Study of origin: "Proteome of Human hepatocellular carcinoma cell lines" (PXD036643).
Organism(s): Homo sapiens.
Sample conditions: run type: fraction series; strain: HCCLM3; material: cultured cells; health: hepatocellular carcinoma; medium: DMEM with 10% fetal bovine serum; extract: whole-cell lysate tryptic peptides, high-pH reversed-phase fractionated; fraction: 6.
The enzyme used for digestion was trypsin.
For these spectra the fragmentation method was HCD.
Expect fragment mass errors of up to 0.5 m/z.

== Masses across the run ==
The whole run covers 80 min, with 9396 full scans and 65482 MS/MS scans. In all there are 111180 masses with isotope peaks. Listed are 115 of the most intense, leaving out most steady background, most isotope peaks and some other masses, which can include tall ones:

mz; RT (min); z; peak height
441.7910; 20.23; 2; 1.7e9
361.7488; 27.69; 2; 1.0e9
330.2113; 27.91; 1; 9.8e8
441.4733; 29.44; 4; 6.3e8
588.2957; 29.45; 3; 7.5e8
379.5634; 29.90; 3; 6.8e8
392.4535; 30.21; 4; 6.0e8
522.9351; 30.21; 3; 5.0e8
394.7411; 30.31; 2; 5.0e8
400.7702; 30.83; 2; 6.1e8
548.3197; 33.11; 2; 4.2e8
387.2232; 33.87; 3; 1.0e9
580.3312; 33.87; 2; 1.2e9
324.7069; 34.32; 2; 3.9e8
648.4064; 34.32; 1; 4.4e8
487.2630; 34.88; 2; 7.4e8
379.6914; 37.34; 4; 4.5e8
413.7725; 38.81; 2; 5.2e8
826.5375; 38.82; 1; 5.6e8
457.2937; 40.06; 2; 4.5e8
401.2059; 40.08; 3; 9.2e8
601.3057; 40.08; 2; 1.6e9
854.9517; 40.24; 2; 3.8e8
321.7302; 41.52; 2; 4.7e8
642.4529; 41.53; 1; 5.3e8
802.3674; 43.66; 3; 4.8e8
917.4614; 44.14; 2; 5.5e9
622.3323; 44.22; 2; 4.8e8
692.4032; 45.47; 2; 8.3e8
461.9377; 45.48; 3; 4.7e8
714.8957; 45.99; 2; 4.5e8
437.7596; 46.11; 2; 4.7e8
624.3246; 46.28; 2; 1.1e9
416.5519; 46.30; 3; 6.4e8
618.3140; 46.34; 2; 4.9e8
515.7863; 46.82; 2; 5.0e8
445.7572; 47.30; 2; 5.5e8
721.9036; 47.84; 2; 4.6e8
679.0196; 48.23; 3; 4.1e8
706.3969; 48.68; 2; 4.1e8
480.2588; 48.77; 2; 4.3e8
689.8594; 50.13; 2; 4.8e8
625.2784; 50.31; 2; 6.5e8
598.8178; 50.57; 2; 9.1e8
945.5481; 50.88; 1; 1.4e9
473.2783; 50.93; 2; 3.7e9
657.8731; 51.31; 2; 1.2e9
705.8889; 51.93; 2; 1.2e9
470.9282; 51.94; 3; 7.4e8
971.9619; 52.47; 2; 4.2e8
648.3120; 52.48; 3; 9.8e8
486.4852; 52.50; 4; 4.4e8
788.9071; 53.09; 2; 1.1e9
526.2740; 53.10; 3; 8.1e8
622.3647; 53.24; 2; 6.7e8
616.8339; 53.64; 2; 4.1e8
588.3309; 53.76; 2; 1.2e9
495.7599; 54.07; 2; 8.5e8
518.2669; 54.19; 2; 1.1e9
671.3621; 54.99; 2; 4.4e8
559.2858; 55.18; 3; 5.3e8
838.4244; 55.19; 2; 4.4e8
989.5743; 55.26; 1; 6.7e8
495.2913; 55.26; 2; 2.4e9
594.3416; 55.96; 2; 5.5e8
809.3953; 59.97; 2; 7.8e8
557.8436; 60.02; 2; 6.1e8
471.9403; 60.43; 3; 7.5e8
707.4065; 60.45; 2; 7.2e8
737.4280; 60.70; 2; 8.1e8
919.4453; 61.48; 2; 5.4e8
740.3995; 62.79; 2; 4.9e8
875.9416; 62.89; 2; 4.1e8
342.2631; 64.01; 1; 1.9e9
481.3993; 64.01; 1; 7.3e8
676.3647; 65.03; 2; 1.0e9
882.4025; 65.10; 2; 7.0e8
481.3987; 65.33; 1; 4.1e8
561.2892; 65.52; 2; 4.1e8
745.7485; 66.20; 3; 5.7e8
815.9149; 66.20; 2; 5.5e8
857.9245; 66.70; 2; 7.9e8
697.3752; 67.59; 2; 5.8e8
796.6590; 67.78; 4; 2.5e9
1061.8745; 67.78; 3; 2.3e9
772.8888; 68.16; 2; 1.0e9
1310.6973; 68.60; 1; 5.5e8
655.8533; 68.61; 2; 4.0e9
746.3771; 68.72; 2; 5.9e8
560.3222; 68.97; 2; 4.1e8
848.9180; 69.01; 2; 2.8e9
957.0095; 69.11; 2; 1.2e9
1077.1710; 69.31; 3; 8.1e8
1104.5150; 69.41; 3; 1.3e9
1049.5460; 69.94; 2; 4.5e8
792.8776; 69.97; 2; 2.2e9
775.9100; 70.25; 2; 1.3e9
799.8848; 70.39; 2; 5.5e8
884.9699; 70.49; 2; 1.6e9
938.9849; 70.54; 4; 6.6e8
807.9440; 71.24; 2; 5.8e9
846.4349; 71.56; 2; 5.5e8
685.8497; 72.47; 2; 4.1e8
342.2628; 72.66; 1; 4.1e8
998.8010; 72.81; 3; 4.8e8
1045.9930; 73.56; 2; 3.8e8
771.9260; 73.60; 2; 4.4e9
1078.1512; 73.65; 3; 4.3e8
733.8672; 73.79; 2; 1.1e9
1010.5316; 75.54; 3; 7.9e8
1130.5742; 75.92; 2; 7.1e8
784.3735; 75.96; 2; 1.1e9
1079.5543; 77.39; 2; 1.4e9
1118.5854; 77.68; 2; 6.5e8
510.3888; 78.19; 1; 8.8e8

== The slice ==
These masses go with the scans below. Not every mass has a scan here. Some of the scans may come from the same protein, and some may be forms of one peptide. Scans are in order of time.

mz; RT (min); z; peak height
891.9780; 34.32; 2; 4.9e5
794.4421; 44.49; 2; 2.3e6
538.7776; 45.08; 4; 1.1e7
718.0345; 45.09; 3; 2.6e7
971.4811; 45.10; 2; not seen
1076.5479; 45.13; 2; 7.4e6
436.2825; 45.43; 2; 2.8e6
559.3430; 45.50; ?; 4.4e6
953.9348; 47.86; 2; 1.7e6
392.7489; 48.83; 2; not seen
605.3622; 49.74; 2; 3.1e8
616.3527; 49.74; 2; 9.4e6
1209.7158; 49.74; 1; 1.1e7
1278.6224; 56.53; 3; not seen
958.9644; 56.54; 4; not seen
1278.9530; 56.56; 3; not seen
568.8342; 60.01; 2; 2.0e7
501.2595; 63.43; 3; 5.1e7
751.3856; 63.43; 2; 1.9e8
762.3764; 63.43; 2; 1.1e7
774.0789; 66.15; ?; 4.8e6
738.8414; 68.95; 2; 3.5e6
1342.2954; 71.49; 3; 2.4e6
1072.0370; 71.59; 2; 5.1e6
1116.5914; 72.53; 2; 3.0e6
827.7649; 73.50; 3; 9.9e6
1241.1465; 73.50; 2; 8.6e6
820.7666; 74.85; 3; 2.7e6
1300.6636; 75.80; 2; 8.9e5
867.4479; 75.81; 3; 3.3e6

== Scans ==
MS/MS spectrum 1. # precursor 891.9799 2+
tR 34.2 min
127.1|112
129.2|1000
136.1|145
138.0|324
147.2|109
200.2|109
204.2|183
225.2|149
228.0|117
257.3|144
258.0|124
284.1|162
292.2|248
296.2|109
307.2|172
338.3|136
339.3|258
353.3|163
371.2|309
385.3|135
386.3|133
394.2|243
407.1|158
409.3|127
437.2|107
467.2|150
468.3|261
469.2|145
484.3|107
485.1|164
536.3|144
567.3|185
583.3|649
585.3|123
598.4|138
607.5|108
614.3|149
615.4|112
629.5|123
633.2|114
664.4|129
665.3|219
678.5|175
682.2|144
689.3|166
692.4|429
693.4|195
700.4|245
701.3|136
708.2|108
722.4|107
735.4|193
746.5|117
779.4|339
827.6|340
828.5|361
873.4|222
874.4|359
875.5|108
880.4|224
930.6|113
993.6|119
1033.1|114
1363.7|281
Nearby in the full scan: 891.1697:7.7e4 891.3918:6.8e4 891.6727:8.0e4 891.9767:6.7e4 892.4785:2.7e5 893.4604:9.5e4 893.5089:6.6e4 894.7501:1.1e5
Top candidate: YKKPSWLTPVPDSHK [0.99]
Annotation:
y(1)-H2O: 129.2
y(5): 583.3
y(7): 779.4
y(3): 371.2
y(12): 1363.7
y(4)-H2O: 468.3
b(2): 292.2
y(8): 880.4
y(6)-NH3: 665.3
y(2): 284.1
y(6) or y(12)++: 682.2
y(9): 993.6
y(13)++: 746.5
y(1): 147.2

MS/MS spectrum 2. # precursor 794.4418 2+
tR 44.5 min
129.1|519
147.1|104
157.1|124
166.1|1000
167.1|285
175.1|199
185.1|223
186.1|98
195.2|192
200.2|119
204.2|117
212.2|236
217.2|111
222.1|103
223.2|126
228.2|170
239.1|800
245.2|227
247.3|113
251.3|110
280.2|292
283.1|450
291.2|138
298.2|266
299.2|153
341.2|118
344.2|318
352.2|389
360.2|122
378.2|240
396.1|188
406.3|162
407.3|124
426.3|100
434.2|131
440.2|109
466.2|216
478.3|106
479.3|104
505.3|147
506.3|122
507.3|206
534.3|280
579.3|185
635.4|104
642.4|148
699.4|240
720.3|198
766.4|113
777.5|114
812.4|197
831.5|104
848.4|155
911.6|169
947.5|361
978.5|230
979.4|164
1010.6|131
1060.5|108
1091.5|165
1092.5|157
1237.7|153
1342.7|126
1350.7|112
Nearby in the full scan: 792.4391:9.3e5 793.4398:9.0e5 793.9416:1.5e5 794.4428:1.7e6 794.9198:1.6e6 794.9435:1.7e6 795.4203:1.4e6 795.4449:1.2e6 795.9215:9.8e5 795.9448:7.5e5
Top candidate: AKPSLLGSAQQFNVK [0.90]
Annotation:
y(1)-H2O: 129.1
b(3)-NH3: 280.2
y(9): 978.5
y(4): 507.3
y(2)-H2O: 228.2
y(10): 1091.5
y(9) iso1: 979.4
b(13): 1342.7
y(3): 360.2
b(2): 200.2
y(5): 635.4
y(1): 147.1

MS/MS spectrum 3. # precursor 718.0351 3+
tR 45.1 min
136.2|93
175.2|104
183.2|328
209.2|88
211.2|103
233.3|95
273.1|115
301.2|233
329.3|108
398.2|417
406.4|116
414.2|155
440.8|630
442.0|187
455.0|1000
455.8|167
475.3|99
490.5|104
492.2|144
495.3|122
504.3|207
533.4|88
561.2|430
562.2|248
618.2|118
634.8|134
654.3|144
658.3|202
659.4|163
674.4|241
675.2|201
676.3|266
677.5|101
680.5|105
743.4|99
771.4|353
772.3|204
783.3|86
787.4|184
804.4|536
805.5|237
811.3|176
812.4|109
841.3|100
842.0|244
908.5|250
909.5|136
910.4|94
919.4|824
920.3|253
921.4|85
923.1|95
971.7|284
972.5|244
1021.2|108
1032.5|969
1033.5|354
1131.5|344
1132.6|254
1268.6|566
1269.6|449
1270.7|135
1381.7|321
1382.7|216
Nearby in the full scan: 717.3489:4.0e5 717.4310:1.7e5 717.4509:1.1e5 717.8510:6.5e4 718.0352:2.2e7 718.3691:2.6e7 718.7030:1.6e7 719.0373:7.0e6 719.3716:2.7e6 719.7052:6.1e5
Top candidate: IPPYHYIHVLDQNSNVSR [0.99]
Annotation:
y(9): 1032.5
y(8): 919.4
y(11): 1268.6
y(7): 804.4
y(11) iso1: 1269.6
b(9)++ or y(14)+++: 561.2
y(9) iso1: 1033.5
b(6): 771.4
y(10): 1131.5
a(2): 183.2
y(12): 1381.7
y(16)++: 971.7
y(6): 676.3
y(10) iso1: 1132.6
y(8) iso1: 920.3
y(5): 562.2
y(7) iso1: 805.5
y(12) iso1: 1382.7
b(6) iso1: 772.3
y(6)-H2O: 658.3
y(11)++: 634.8
y(17)+++: 680.5
y(1): 175.2
b(2): 211.2
y(14)++: 841.3
y(4): 475.3
a(6): 743.4
y(15)++: 923.1

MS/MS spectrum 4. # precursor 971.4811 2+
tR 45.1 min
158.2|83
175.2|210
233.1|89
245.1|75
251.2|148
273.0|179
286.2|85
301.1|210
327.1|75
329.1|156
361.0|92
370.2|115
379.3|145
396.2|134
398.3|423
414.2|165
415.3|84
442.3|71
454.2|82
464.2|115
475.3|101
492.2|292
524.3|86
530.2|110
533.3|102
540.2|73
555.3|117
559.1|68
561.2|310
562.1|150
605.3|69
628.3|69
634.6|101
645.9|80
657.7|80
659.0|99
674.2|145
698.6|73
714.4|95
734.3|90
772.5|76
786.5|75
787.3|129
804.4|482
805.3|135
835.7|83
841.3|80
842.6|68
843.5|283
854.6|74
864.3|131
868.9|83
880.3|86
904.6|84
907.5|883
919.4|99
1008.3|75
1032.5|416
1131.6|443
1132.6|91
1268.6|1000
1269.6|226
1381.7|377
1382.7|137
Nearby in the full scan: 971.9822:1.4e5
Compared with scan 3, this peptide measures about 210.14 Da lighter. Recurring here: scan 3's y(1), y(4), y(7), y(8), y(9), y(10), y(11) and y(12). Moved by the same mass: that scan's b(6) to 561.2 (b(4) here).
Top candidate: PYHYIHVLDQNSNVSR [0.99]
Annotation:
y(11): 1268.6
y(7): 804.4
y(10): 1131.6
b(3): 398.3
y(9): 1032.5
y(12): 1381.7
b(4): 561.2
y(11) iso1: 1269.6
y(1): 175.2
b(4) iso1: 562.1
b(5): 674.2
y(12) iso1: 1382.7
y(7) iso1: 805.3
y(7)-NH3: 787.3
a(3): 370.2
a(4): 533.3
y(4): 475.3
y(8): 919.4
y(10) iso1: 1132.6
b(12)++: 734.3
a(2): 233.1
y(1)-NH3: 158.2
y(2)-NH3: 245.1
y(7)-H2O: 786.5

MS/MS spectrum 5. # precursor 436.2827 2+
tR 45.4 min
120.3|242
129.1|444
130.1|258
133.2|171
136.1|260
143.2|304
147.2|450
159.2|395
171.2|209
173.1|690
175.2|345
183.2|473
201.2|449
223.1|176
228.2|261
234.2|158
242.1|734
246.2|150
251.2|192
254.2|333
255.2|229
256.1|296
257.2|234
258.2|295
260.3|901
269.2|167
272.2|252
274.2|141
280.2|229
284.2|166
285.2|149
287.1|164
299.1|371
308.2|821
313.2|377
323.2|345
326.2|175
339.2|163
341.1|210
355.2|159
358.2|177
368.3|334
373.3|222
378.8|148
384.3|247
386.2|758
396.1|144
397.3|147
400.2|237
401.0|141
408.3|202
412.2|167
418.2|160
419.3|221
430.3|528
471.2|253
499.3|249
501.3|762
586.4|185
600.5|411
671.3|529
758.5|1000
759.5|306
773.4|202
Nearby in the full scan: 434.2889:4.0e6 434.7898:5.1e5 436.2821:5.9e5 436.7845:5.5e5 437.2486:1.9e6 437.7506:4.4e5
Top candidate: ISAVAGILK [0.99]
Annotation:
y(8): 758.5
y(2): 260.3
y(5): 501.3
a(2): 173.1
y(7): 671.3
y(4): 430.3
b(2)-H2O: 183.2
y(1): 147.2
b(2): 201.2
y(1)-H2O: 129.1
y(6): 600.5
b(3)-H2O: 254.2
y(8) iso1: 759.5
b(3): 272.2
b(6): 499.3
y(3): 373.3
y(5)++: 251.2

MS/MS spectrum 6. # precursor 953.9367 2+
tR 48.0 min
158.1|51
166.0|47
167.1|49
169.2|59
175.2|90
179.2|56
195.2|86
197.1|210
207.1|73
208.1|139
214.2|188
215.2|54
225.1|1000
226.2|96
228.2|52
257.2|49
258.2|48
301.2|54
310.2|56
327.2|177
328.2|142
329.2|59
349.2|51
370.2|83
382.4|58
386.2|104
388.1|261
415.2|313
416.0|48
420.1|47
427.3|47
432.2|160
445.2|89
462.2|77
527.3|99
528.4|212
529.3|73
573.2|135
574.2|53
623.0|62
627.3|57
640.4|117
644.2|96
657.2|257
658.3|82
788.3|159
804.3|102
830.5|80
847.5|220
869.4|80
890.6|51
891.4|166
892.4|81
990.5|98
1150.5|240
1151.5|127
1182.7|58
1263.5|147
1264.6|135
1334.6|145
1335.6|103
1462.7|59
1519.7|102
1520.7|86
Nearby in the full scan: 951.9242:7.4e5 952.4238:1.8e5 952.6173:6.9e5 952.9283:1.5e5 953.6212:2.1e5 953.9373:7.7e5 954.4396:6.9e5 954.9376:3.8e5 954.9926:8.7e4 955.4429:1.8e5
Top candidate: SHYGQALC[Carbamidomethyl]VSFPQPC[Carbamidomethyl]R [0.99]
Annotation:
b(2): 225.1
y(3)-NH3: 415.2
b(3): 388.1
y(5): 657.2
y(9): 1150.5
a(2): 197.1
y(7): 891.4
y(3): 432.2
y(10): 1263.5
y(11): 1334.6
b(5): 573.2
y(10) iso1: 1264.6
y(9) iso1: 1151.5
y(11) iso1: 1335.6
y(13): 1519.7
y(6): 804.3
y(8): 990.5
b(6): 644.2
y(1): 175.2
b(4): 445.2
y(13) iso1: 1520.7
b(3)-H2O: 370.2
y(5) iso1: 658.3
y(7) iso1: 892.4
b(2)-H2O: 207.1
y(12): 1462.7
b(6)-NH3: 627.3
b(5) iso1: 574.2
y(1)-NH3: 158.1
y(3)-NH3 iso1: 416.0

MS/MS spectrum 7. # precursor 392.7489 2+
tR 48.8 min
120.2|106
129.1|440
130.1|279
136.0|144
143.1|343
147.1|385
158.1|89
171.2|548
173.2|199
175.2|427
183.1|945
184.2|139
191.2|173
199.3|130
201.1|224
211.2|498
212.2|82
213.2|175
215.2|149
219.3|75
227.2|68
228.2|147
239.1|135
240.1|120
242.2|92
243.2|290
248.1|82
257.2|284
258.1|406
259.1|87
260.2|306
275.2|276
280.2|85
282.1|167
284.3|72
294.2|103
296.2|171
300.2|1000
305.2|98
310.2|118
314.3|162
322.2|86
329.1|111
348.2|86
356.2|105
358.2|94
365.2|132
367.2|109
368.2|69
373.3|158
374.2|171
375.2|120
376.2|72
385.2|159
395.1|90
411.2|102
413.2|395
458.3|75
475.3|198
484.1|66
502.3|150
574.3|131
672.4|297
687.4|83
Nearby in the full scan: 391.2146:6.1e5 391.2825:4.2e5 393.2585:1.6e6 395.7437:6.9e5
Top candidate: PLVTVQK [0.80] / LPVTINK [0.15]
Annotation for the leading candidate:
a(2): 183.1
b(2): 211.2
y(1)-H2O: 129.1
y(2)-NH3: 258.1
y(1): 147.1
y(2)-H2O: 257.2
y(2): 275.2
y(4): 475.3
y(3): 374.2
a(3): 282.1
y(5): 574.3
b(3): 310.2
y(3)-H2O: 356.2
b(4): 411.2
y(6): 687.4
y(4)-NH3: 458.3

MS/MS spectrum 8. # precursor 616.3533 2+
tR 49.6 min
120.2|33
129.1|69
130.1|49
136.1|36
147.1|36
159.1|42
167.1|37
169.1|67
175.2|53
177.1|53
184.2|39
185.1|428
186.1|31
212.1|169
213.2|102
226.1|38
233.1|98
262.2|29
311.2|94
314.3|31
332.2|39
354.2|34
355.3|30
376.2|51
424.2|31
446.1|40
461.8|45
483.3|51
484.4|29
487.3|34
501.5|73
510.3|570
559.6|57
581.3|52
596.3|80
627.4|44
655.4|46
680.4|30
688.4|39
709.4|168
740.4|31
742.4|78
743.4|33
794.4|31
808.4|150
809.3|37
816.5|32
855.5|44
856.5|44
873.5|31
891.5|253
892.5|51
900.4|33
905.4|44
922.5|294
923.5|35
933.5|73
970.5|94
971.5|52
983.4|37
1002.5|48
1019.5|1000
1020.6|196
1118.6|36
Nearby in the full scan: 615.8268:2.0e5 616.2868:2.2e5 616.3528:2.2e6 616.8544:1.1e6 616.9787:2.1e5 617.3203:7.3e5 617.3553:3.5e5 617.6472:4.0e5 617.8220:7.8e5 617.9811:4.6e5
Top candidate: IVPNVLLEQGK with a sodium ion in place of a proton (+21.982 Da); the site is not settled [0.90]
Annotation:
y(9): 1019.5
y(9)++: 510.3
a(2): 185.1
y(8): 922.5
y(9) iso1: 1020.6
y(6): 709.4
y(7): 808.4
y(5): 596.3
y(1)-H2O: 129.1
y(4): 483.3
y(9)-NH3: 1002.5
y(8)++: 461.8
y(8)-NH3: 905.4
y(3): 332.2
y(7) iso1: 809.3
y(10): 1118.6
y(1): 147.1
y(8) iso1: 923.5
b(8): 900.4
b(4): 424.2

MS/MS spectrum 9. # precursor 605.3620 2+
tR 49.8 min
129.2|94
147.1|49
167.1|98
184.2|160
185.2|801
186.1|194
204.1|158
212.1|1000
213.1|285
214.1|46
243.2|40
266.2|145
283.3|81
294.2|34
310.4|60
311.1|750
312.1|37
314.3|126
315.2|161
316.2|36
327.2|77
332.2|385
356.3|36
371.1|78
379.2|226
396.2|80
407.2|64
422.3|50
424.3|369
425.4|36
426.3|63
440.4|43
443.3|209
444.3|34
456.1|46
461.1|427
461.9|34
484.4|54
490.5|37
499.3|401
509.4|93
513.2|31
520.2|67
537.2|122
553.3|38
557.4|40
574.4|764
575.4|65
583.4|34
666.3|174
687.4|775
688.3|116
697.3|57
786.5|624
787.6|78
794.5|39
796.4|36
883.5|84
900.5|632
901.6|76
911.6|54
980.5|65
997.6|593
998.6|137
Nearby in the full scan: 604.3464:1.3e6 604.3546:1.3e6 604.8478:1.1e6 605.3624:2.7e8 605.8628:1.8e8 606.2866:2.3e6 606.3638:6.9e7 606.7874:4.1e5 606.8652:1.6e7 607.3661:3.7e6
Compared with scan 8, the neutral mass is about 21.98 Da lighter. Shared peaks include that scan's b(4), y(1) and y(3). Moved by the same mass: that scan's y(4) to 461.1, y(5) to 574.4, y(6) to 687.4, y(7) to 786.5, y(8) to 900.5.
Top candidate: IVPNVLLEQGK [0.99]
Annotation:
a(2): 185.2
y(6): 687.4
y(5): 574.4
y(8): 900.5
y(7): 786.5
y(9): 997.6
y(4): 461.1
y(9)++: 499.3
y(3): 332.2
b(4): 424.3
y(4)-H2O: 443.3
y(3)-NH3: 315.2
y(2): 204.1
y(9) iso1: 998.6
y(3)-H2O: 314.3
y(6) iso1: 688.3
y(8)-NH3: 883.5
y(7) iso1: 787.6
y(8) iso1: 901.6
y(5) iso1: 575.4
y(9)-NH3: 980.5
b(4)-NH3: 407.2
y(1): 147.1
y(5)-NH3: 557.4
b(4) iso1: 425.4

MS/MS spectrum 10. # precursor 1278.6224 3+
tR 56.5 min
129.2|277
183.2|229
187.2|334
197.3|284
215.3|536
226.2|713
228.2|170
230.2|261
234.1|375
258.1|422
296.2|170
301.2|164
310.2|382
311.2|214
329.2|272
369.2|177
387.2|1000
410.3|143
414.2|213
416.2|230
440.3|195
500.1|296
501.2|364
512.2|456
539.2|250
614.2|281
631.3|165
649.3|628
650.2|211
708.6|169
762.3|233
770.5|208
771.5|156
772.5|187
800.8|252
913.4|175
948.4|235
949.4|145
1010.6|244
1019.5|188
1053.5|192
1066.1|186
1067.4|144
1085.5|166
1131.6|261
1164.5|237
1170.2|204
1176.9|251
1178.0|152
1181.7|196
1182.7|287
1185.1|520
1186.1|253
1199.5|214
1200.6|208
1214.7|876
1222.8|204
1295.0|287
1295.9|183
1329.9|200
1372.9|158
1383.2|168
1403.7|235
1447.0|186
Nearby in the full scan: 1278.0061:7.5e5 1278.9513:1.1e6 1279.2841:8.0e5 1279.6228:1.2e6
Top candidate: LTINPC[Carbamidomethyl]EISGC[Carbamidomethyl]PKPTQIIAGDRPDNHWLHYDSK picked at isotope +1 [0.60] / LTINPC[Carbamidomethyl]EISGC[Carbamidomethyl]PKPTQIIAGDRPDN[Deamidated]HWLHYDSK [0.25] / another sequence or form [0.15]
Annotation for the leading candidate:
y(5): 649.3
b(2): 215.3
y(4): 512.2
b(3)-H2O: 310.2
y(2): 234.1
a(2): 187.2
y(22)++: 1295.0
y(1)-H2O: 129.2
b(5): 539.2
y(7): 948.4
y(24)++: 1403.7
y(6): 762.3
y(9): 1199.5
y(5) iso1: 650.2
y(25)++: 1447.0
y(8) or b(10): 1085.5
y(5)-H2O: 631.3
y(7) iso1: 949.4

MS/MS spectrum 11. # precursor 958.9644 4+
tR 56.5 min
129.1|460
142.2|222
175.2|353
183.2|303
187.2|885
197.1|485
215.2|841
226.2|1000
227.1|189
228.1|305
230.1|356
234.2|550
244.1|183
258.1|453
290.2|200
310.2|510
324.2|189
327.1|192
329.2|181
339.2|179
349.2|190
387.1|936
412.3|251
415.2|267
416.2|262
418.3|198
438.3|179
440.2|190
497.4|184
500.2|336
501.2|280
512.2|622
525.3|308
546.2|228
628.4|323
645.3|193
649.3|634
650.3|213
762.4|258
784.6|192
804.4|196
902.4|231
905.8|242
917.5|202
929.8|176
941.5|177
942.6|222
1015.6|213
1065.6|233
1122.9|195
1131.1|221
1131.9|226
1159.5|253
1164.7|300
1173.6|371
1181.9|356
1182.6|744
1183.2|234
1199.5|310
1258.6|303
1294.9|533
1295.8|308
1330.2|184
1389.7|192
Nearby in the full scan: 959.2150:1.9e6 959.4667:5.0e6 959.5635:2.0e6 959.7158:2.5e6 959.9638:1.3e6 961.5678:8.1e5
Top candidate: LTINPC[Carbamidomethyl]EISGC[Carbamidomethyl]PKPTQIIAGDRPDNHWLHYDSK [0.90]
Annotation:
a(2): 187.2
b(2): 215.2
y(5): 649.3
y(4): 512.2
y(2): 234.2
y(22)++: 1294.9
b(3)-H2O: 310.2
b(2)-H2O: 197.1
y(1)-H2O: 129.1
y(20)++: 1181.9
y(3)++: 175.2
y(9): 1199.5
y(6): 762.4
y(15)++: 905.8
y(5) iso1: 650.3
b(14)++ or y(12)++: 784.6
y(3): 349.2
b(8): 941.5

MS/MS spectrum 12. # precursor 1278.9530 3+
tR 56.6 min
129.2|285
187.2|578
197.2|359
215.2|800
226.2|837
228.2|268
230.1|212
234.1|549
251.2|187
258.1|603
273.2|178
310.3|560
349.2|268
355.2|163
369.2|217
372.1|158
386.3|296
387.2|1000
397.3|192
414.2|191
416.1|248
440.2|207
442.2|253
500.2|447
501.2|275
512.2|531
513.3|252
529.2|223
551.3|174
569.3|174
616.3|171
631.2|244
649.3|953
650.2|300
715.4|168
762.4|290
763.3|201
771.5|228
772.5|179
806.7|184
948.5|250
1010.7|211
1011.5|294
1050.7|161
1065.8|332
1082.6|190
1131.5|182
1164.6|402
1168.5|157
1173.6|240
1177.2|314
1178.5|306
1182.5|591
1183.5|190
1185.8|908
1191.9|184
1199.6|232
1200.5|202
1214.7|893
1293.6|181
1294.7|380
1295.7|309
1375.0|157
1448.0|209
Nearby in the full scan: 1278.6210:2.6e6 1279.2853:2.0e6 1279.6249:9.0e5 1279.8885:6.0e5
Top candidate: LTINPC[Carbamidomethyl]EISGC[Carbamidomethyl]PKPTQIIAGDRPDNHWLHYDSK picked at isotope +2 [0.85] / another sequence or form [0.15]
Annotation:
y(5): 649.3
b(2): 215.2
y(20)++: 1182.5
a(2): 187.2
b(3)-H2O: 310.3
y(2): 234.1
y(4): 512.2
y(22)++: 1294.7
b(2)-H2O: 197.2
y(5) iso1: 650.2
b(9)-NH3: 1011.5
y(6): 762.4
y(3): 349.2
b(4): 442.2
y(7): 948.5
y(5)-H2O: 631.2
y(9): 1199.6
y(9) iso1: 1200.5
y(29)+++: 1131.5
y(23)++ or b(25)++: 1375.0

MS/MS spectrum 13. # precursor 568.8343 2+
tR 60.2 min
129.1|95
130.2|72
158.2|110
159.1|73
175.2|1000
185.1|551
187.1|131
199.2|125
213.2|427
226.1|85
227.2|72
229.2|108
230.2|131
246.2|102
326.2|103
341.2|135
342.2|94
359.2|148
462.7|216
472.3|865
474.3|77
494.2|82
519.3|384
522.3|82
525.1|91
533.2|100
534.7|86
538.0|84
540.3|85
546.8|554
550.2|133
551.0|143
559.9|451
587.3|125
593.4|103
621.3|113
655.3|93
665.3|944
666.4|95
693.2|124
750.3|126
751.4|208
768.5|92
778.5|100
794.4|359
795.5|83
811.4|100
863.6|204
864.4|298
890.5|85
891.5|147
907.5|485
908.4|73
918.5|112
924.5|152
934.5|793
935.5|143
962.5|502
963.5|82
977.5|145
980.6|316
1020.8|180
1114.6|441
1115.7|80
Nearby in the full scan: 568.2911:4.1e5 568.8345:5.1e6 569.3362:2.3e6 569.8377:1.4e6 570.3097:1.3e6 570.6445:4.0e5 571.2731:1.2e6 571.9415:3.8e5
Top candidate: none found

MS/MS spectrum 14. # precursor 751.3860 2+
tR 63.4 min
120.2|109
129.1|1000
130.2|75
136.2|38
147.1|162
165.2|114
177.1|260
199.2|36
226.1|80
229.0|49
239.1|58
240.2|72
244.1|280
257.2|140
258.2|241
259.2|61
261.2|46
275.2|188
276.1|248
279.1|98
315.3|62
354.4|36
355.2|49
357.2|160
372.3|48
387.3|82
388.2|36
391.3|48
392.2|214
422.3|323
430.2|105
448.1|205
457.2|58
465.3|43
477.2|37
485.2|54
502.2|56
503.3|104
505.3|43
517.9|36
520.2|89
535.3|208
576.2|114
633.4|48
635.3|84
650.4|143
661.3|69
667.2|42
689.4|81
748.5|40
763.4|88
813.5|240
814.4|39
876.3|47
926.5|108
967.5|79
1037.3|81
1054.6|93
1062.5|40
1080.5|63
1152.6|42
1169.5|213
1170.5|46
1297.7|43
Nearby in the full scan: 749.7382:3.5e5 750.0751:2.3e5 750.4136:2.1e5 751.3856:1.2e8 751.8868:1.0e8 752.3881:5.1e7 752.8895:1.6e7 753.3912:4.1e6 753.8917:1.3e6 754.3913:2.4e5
Top candidate: GFKDQIYDIFQK [0.99]
Annotation:
y(1)-H2O: 129.1
y(3): 422.3
a(2): 177.1
y(2)-NH3: 258.2
y(6): 813.5
y(9): 1169.5
y(4): 535.3
b(4): 448.1
y(2): 275.2
y(1): 147.1
y(5): 650.4
y(2)-H2O: 257.2
b(5): 576.2
F immonium: 120.2
y(7): 926.5
b(4)-H2O: 430.2
y(8): 1054.6
b(6): 689.4
b(8): 967.5
a(6): 661.3
b(9): 1080.5
b(3)-H2O: 315.3
y(5)-NH3: 633.4
y(9) iso1: 1170.5
y(10): 1297.7
y(9)-NH3: 1152.6
b(9)-H2O: 1062.5
y(6) iso1: 814.4
Y immonium: 136.2

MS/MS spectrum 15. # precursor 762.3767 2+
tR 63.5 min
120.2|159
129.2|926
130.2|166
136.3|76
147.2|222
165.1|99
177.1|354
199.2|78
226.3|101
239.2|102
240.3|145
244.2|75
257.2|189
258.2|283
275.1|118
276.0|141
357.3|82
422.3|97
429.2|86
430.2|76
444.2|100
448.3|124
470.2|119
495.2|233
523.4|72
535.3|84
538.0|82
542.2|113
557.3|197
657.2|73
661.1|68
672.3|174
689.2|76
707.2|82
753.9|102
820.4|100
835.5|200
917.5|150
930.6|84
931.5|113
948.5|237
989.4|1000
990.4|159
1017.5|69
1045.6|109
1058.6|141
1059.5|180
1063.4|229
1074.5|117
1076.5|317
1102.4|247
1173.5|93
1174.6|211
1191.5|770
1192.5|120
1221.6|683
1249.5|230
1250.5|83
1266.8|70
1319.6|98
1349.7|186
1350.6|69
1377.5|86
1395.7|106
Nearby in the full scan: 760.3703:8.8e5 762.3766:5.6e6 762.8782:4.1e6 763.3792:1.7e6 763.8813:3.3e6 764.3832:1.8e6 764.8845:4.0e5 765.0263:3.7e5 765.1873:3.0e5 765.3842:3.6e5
Against scan 14, the neutral mass is about 21.98 Da heavier. Shared peaks include scan 14's b(4), y(1), y(2), y(3) and y(4). Shifted by that mass: that scan's b(8) to 989.4, b(9) to 1102.4, y(5) to 672.3, y(7) to 948.5, y(8) to 1076.5.
Top candidate: GFKDQIYDIFQK with a sodium ion in place of a proton (+21.982 Da) (unlocalised) [0.90]
Annotation:
b(8): 989.4
y(1)-H2O or y(2)-H2O++: 129.2
y(9): 1191.5
a(10): 1221.6
a(2): 177.1
y(8): 1076.5
y(2)-NH3: 258.2
b(9): 1102.4
y(7): 948.5
b(8)++: 495.2
b(10): 1249.5
y(1): 147.2
y(2)-H2O: 257.2
a(11): 1349.7
y(8)-NH3: 1059.5
y(5): 672.3
b(8) iso1: 990.4
F immonium: 120.2
y(8)-H2O: 1058.6
b(4): 448.3
y(9) iso1: 1192.5
y(2): 275.1
a(9): 1074.5
y(7)-NH3: 931.5
y(10): 1319.6
y(3): 422.3
y(9)-H2O: 1173.5
b(11): 1377.5
y(4): 535.3
b(10) iso1: 1250.5

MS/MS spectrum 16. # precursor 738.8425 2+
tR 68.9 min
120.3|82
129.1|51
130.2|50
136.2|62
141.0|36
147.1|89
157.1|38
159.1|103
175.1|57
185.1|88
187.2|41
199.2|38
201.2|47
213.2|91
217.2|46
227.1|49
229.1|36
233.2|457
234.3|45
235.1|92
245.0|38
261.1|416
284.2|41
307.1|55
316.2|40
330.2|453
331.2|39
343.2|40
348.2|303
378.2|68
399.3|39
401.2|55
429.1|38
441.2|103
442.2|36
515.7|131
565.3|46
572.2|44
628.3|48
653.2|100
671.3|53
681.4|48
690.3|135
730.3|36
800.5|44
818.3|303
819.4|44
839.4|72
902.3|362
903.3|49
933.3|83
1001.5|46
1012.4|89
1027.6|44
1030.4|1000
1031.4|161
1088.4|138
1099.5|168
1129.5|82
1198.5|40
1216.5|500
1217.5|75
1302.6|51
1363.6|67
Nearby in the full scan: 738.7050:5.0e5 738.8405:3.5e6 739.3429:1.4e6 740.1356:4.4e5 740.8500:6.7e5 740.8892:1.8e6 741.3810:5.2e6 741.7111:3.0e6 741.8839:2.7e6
Top candidate: LFSVPDFVGDAC[Carbamidomethyl]K with a sodium ion in place of a proton (+21.982 Da) (unlocalised) [0.90]
Annotation:
y(9): 1030.4
y(11): 1216.5
a(2): 233.2
b(3)-H2O: 330.2
b(2): 261.1
b(3): 348.2
y(7): 818.3
b(10): 1099.5
y(9) iso1: 1031.4
y(9)++: 515.7
y(6)-H2O: 653.2
y(1): 147.1
y(9)-H2O: 1012.4
y(8): 933.3
y(10): 1129.5
y(11) iso1: 1217.5
y(3): 378.2
y(12): 1363.6
y(2): 307.1
y(6): 671.3
a(12): 1302.6
y(1)-H2O: 129.1
y(10)++: 565.3
y(7) iso1: 819.4
y(5): 572.2
y(7)-H2O: 800.5
y(11)-H2O: 1198.5
b(4)-H2O: 429.1

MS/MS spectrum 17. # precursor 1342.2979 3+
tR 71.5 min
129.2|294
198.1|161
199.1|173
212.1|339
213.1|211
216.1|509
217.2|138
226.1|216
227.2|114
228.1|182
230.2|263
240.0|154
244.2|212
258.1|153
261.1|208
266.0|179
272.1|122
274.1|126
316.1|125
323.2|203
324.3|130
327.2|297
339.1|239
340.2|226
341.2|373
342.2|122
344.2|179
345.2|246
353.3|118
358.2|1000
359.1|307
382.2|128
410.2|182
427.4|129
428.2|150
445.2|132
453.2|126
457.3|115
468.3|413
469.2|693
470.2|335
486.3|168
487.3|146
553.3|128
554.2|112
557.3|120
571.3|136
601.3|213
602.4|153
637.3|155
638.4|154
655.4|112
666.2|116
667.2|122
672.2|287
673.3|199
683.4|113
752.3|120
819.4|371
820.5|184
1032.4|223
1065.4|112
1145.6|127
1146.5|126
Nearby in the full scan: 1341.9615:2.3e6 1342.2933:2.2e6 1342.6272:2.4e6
Top candidate: SQQTSGLSEQIDGSALSC[Carbamidomethyl]FSTHQNNSLLNVFADQPNK picked at isotope +2 [0.85] / another sequence or form [0.15]
Annotation:
y(3): 358.2
y(4)-NH3: 469.2
b(2): 216.1
y(4)-H2O: 468.3
y(3)-NH3: 341.2
y(7): 819.4
y(3) iso1: 359.1
y(6): 672.2
y(9): 1032.4
y(5): 601.3
y(2): 261.1
y(7) iso1: 820.5
y(7)++: 410.2
b(3): 344.2
y(4): 486.3
b(4)-NH3: 428.2
b(4): 445.2
y(10): 1145.6
a(3): 316.1

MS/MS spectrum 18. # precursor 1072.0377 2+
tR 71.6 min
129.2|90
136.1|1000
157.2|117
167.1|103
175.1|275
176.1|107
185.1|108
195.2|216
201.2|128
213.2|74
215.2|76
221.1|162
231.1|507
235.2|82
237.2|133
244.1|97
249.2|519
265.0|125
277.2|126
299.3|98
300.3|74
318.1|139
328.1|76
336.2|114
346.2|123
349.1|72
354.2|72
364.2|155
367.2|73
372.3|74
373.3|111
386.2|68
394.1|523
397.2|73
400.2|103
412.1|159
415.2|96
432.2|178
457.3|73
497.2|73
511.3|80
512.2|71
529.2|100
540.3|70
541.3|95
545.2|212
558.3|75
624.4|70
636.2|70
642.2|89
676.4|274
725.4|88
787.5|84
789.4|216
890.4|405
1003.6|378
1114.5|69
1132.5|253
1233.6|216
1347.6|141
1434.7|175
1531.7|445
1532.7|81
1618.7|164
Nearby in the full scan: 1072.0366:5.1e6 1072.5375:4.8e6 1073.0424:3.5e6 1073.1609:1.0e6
Top candidate: FTYISPSNTELTLMIQER [0.99]
Annotation:
Y immonium: 136.1
b(3)-H2O: 394.1
b(2): 249.2
b(2)-H2O: 231.1
y(13): 1531.7
y(7): 890.4
y(8): 1003.6
y(1): 175.1
y(5): 676.4
y(9): 1132.5
y(10): 1233.6
y(6): 789.4
y(4): 545.2
y(3): 432.2
y(12): 1434.7
y(14): 1618.7
a(2): 221.1
b(3): 412.1
y(11): 1347.6
y(3)-NH3: 415.2
y(13) iso1: 1532.7
a(4): 497.2
y(9)-H2O: 1114.5

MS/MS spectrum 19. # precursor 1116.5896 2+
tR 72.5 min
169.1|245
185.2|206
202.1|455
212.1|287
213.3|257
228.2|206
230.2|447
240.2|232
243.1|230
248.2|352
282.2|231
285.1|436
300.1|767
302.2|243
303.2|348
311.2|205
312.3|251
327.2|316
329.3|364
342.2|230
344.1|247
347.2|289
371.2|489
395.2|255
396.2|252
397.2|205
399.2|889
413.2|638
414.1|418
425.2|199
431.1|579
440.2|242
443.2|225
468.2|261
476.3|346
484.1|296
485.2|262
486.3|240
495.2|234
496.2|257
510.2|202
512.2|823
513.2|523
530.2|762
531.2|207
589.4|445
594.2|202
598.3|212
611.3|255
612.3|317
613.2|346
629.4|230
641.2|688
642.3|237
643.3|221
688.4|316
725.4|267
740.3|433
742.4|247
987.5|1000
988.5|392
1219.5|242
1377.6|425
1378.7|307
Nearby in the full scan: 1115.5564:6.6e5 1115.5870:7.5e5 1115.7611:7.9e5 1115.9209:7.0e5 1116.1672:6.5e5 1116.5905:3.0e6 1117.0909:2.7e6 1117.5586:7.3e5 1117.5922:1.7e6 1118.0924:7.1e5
Top candidate: SNTQVVLLSATMPSDVLEVTK [0.99]
Annotation:
y(9): 987.5
b(5)-H2O: 512.2
b(5): 530.2
b(4)-H2O: 413.2
b(4): 431.1
b(2): 202.1
y(5): 589.4
b(3)-H2O: 285.1
y(13): 1377.6
y(9) iso1: 988.5
y(2): 248.2
b(3): 303.2
y(4): 476.3
b(6)-NH3: 612.3
y(6): 688.4
y(13) iso1: 1378.7
y(3): 347.2
b(7)-NH3: 725.4
b(6)-H2O: 611.3
b(7): 742.4
y(11): 1219.5
b(6): 629.4
b(5) iso1: 531.2
b(2)-NH3: 185.2

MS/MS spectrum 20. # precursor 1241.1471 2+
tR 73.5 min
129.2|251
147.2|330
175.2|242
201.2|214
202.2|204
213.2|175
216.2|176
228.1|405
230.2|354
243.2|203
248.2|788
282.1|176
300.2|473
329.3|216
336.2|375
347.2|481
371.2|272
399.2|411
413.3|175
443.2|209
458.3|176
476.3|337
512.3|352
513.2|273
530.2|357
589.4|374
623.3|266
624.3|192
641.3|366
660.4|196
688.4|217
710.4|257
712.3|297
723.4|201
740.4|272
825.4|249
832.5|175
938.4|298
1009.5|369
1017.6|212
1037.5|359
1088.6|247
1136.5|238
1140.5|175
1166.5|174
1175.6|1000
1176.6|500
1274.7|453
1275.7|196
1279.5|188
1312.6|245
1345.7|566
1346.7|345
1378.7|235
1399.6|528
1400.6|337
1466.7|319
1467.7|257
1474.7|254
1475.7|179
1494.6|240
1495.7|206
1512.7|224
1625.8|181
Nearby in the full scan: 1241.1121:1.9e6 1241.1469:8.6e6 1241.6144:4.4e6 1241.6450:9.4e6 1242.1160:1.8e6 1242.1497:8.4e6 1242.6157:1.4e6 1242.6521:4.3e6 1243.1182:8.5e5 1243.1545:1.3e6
Compared with scan 19, this peptide measures about 249.11 Da heavier. Shared peaks include scan 19's y(2), y(3), y(4), y(5) and y(6).
Top candidate: LNSNTQVVLLSATMPSDVLEVTK, carrying a sodium ion in place of a proton (+21.982 Da) at an undetermined site [0.90]
Annotation:
y(2): 248.2
y(13): 1399.6
y(3): 347.2
b(2): 228.1
y(5): 589.4
y(9): 1009.5
b(6)-NH3: 641.3
b(5): 530.2
y(2)-H2O: 230.2
b(5)-H2O: 512.3
y(13) iso1: 1400.6
y(4): 476.3
y(1): 147.2
b(7)-NH3: 740.4
y(1)-H2O: 129.2
y(7): 825.4
y(12): 1312.6
y(14): 1512.7
y(6): 688.4
y(3)-H2O: 329.3
y(15): 1625.8
y(4)-H2O: 458.3
y(10): 1140.5

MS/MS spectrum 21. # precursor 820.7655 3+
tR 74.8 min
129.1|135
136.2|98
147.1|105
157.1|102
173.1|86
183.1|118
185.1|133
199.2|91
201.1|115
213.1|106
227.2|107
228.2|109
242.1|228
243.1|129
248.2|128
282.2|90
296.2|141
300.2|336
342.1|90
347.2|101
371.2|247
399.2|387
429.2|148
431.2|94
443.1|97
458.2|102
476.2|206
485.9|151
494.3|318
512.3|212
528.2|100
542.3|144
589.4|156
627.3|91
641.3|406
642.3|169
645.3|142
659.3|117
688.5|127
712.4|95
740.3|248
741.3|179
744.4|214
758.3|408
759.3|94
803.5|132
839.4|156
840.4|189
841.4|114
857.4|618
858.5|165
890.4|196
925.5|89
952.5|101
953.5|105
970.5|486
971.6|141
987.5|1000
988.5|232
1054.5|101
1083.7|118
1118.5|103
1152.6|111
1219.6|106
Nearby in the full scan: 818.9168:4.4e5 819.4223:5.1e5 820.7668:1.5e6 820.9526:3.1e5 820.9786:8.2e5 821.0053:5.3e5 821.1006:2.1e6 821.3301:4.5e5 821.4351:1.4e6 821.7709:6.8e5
Against scan 20, the neutral mass is about 21.00 Da lighter. The peaks in common include scan 20's b(2), y(1), y(2), y(3), y(4), y(5) and y(6).
Top candidate: LNSNTQ[Deamidated]VVLLSATMPSDVLEVTK [0.50] / LNSN[Deamidated]TQVVLLSATMPSDVLEVTK [0.35] / LN[Deamidated]SNTQVVLLSATMPSDVLEVTK [0.10]
Annotation for the leading candidate:
y(9): 987.5
b(8): 857.4
b(9): 970.5
b(7): 758.3
b(6)-H2O: 641.3
y(9)++: 494.3
b(7)-H2O: 740.3
y(9) iso1: 988.5
b(5)-H2O: 512.3
y(4): 476.2
y(8): 890.4
b(8)-NH3: 840.4
b(6)-H2O iso1: 642.3
b(8) iso1: 858.5
y(5): 589.4
b(8)-H2O: 839.4
b(4): 429.2
b(9) iso1: 971.6
y(1)-H2O: 129.1
y(7): 803.5
y(2): 248.2
y(6): 688.5
b(10): 1083.7
b(6): 659.3
b(8)-NH3 iso1: 841.4
b(11)-H2O: 1152.6
b(2): 228.2
y(11): 1219.6
y(1): 147.1
y(10): 1118.5
y(4)-H2O: 458.2
b(9)-H2O: 952.5
y(3): 347.2
b(7) iso1: 759.3

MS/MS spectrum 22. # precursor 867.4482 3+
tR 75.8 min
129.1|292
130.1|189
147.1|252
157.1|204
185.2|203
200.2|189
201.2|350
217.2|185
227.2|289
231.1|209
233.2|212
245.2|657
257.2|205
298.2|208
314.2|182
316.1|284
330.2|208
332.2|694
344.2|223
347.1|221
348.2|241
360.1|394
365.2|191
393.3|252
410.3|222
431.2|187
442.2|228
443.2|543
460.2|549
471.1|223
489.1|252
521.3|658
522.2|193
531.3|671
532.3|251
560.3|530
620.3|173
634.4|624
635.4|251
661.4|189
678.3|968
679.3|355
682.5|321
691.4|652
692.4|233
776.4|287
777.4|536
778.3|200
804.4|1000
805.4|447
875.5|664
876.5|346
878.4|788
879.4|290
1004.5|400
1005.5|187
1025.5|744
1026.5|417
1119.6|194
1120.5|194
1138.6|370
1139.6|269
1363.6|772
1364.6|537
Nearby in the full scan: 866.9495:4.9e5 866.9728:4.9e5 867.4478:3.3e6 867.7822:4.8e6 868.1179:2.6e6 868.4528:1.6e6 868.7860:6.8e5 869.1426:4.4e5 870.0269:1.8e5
Top candidate: ALAHQLGLAEDEDVLFTVFAQGQK [0.99]
Annotation:
b(8): 804.4
y(6): 678.3
y(8): 878.4
b(13): 1363.6
y(9): 1025.5
y(3): 332.2
y(5): 531.3
b(9): 875.5
b(5): 521.3
b(7): 691.4
b(6): 634.4
y(4): 460.2
y(4)-NH3: 443.2
b(13) iso1: 1364.6
y(7): 777.4
b(11)++: 560.3
b(8) iso1: 805.4
y(9) iso1: 1026.5
b(10): 1004.5
y(10): 1138.6
y(6) iso1: 679.3
b(9) iso1: 876.5
b(13)++: 682.5
y(1)-H2O: 129.1
y(8) iso1: 879.4
a(8) or y(21)-H2O+++: 776.4
y(10) iso1: 1139.6
y(1): 147.1
b(4): 393.3
y(5) iso1: 532.3
b(6) iso1: 635.4
b(7) iso1: 692.4
y(4)-H2O: 442.2
a(2): 157.1
b(2): 185.2
y(7) iso1: 778.3
y(10)-H2O: 1120.5
b(11): 1119.6
b(5) iso1: 522.2
a(4): 365.2
y(6)-NH3: 661.4
b(10) iso1: 1005.5
y(3)-H2O: 314.2

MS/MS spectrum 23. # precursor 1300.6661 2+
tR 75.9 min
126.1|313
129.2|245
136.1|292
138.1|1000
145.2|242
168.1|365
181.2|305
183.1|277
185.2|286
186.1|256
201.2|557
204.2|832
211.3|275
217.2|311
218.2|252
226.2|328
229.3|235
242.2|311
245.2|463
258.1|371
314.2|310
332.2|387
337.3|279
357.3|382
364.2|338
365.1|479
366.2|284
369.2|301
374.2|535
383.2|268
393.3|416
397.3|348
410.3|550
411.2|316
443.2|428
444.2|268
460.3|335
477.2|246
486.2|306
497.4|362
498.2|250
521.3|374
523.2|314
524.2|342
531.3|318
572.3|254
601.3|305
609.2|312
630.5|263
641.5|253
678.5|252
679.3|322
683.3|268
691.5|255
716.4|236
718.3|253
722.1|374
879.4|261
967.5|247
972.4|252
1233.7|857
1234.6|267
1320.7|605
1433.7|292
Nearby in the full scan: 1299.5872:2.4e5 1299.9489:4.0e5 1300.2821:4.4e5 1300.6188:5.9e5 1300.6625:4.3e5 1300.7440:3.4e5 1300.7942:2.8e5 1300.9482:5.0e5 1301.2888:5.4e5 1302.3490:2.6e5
The same neutral mass as scan 22, at another charge and at about the same time. Recurring here: scan 22's b(2), b(4), b(5), b(7), y(3), y(4), y(5) and y(6).
Top candidate: ALAHQLGLAEDEDVLFTVFAQGQK [0.90]
Annotation:
b(4): 393.3
y(3): 332.2
b(5): 521.3
y(4): 460.3
y(5): 531.3
y(3)-H2O: 314.2
b(2): 185.2
b(7): 691.5
y(6): 678.5

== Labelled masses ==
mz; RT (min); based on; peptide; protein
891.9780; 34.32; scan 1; YKKPSWLTPVPDSHK; PSME4
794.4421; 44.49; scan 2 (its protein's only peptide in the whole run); AKPSLLGSAQQFNVK; SYT13 (rests on one peptide)
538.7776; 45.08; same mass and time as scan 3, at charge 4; IPPYHYIHVLDQNSNVSR; MVP
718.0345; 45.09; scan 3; IPPYHYIHVLDQNSNVSR; MVP
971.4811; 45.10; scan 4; PYHYIHVLDQNSNVSR; MVP
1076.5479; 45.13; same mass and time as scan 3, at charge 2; IPPYHYIHVLDQNSNVSR; MVP
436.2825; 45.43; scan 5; ISAVAGILK; PSME4
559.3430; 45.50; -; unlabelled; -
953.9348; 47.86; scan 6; SHYGQALC[Carbamidomethyl]VSFPQPC[Carbamidomethyl]R; RNPEP
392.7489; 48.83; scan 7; PLVTVQK (uncertain); LNPEP (or a close relative), if the peptide is right
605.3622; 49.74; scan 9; IVPNVLLEQGK; CS
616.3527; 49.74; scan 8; IVPNVLLEQGK + a sodium ion in place of a proton (+21.982 Da) (site open); CS
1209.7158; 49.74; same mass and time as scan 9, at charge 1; IVPNVLLEQGK; CS
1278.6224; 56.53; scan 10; LTINPC[Carbamidomethyl]EISGC[Carbamidomethyl]PKPTQIIAGDRPDNHWLHYDSK picked at isotope +1 (uncertain); PSME4
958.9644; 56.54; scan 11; LTINPC[Carbamidomethyl]EISGC[Carbamidomethyl]PKPTQIIAGDRPDNHWLHYDSK; PSME4
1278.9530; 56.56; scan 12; LTINPC[Carbamidomethyl]EISGC[Carbamidomethyl]PKPTQIIAGDRPDNHWLHYDSK picked at isotope +2; PSME4
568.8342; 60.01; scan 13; unlabelled; -
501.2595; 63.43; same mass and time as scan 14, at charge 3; GFKDQIYDIFQK; EIF4A1
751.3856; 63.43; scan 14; GFKDQIYDIFQK; EIF4A1
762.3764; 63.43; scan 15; GFKDQIYDIFQK, carrying a sodium ion in place of a proton (+21.982 Da) at an undetermined site; EIF4A1
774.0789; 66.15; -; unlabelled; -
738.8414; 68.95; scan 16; LFSVPDFVGDAC[Carbamidomethyl]K + a sodium ion in place of a proton (+21.982 Da) (site open); MVP
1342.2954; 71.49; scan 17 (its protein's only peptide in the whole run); SQQTSGLSEQIDGSALSC[Carbamidomethyl]FSTHQNNSLLNVFADQPNK picked at isotope +2; STAMBPL1 (rests on one peptide)
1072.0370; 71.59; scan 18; FTYISPSNTELTLMIQER; ADGRE5
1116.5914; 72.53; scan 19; SNTQVVLLSATMPSDVLEVTK; EIF4A1
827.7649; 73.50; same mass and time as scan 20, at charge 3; LNSNTQVVLLSATMPSDVLEVTK + a sodium ion in place of a proton (+21.982 Da) (site open); EIF4A1
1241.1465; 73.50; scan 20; LNSNTQVVLLSATMPSDVLEVTK with a sodium ion in place of a proton (+21.982 Da) (unlocalised); EIF4A1
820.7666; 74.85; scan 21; LNSNTQ[Deamidated]VVLLSATMPSDVLEVTK (site uncertain); EIF4A1
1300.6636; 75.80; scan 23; ALAHQLGLAEDEDVLFTVFAQGQK; PLXNA1
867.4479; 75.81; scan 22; ALAHQLGLAEDEDVLFTVFAQGQK; PLXNA1

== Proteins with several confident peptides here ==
- Scans 1, 5, 10, 11 and 12: 3 peptides of Proteasome activator complex subunit 4 (PSME4, Q14997). These scans cover residues 373-387, 1205-1213 and 1222-1254 of its 1843 residues.
- Scans 3, 4 and 16: 3 peptides of Major vault protein (MVP, Q14764). These scans cover residues 10-27 and 561-573 of its 893 residues.
- Scans 14, 15, 19, 20 and 21: 3 peptides of Eukaryotic initiation factor 4A-I (EIF4A1, P60842). These scans cover residues 191-225 of its 406 residues.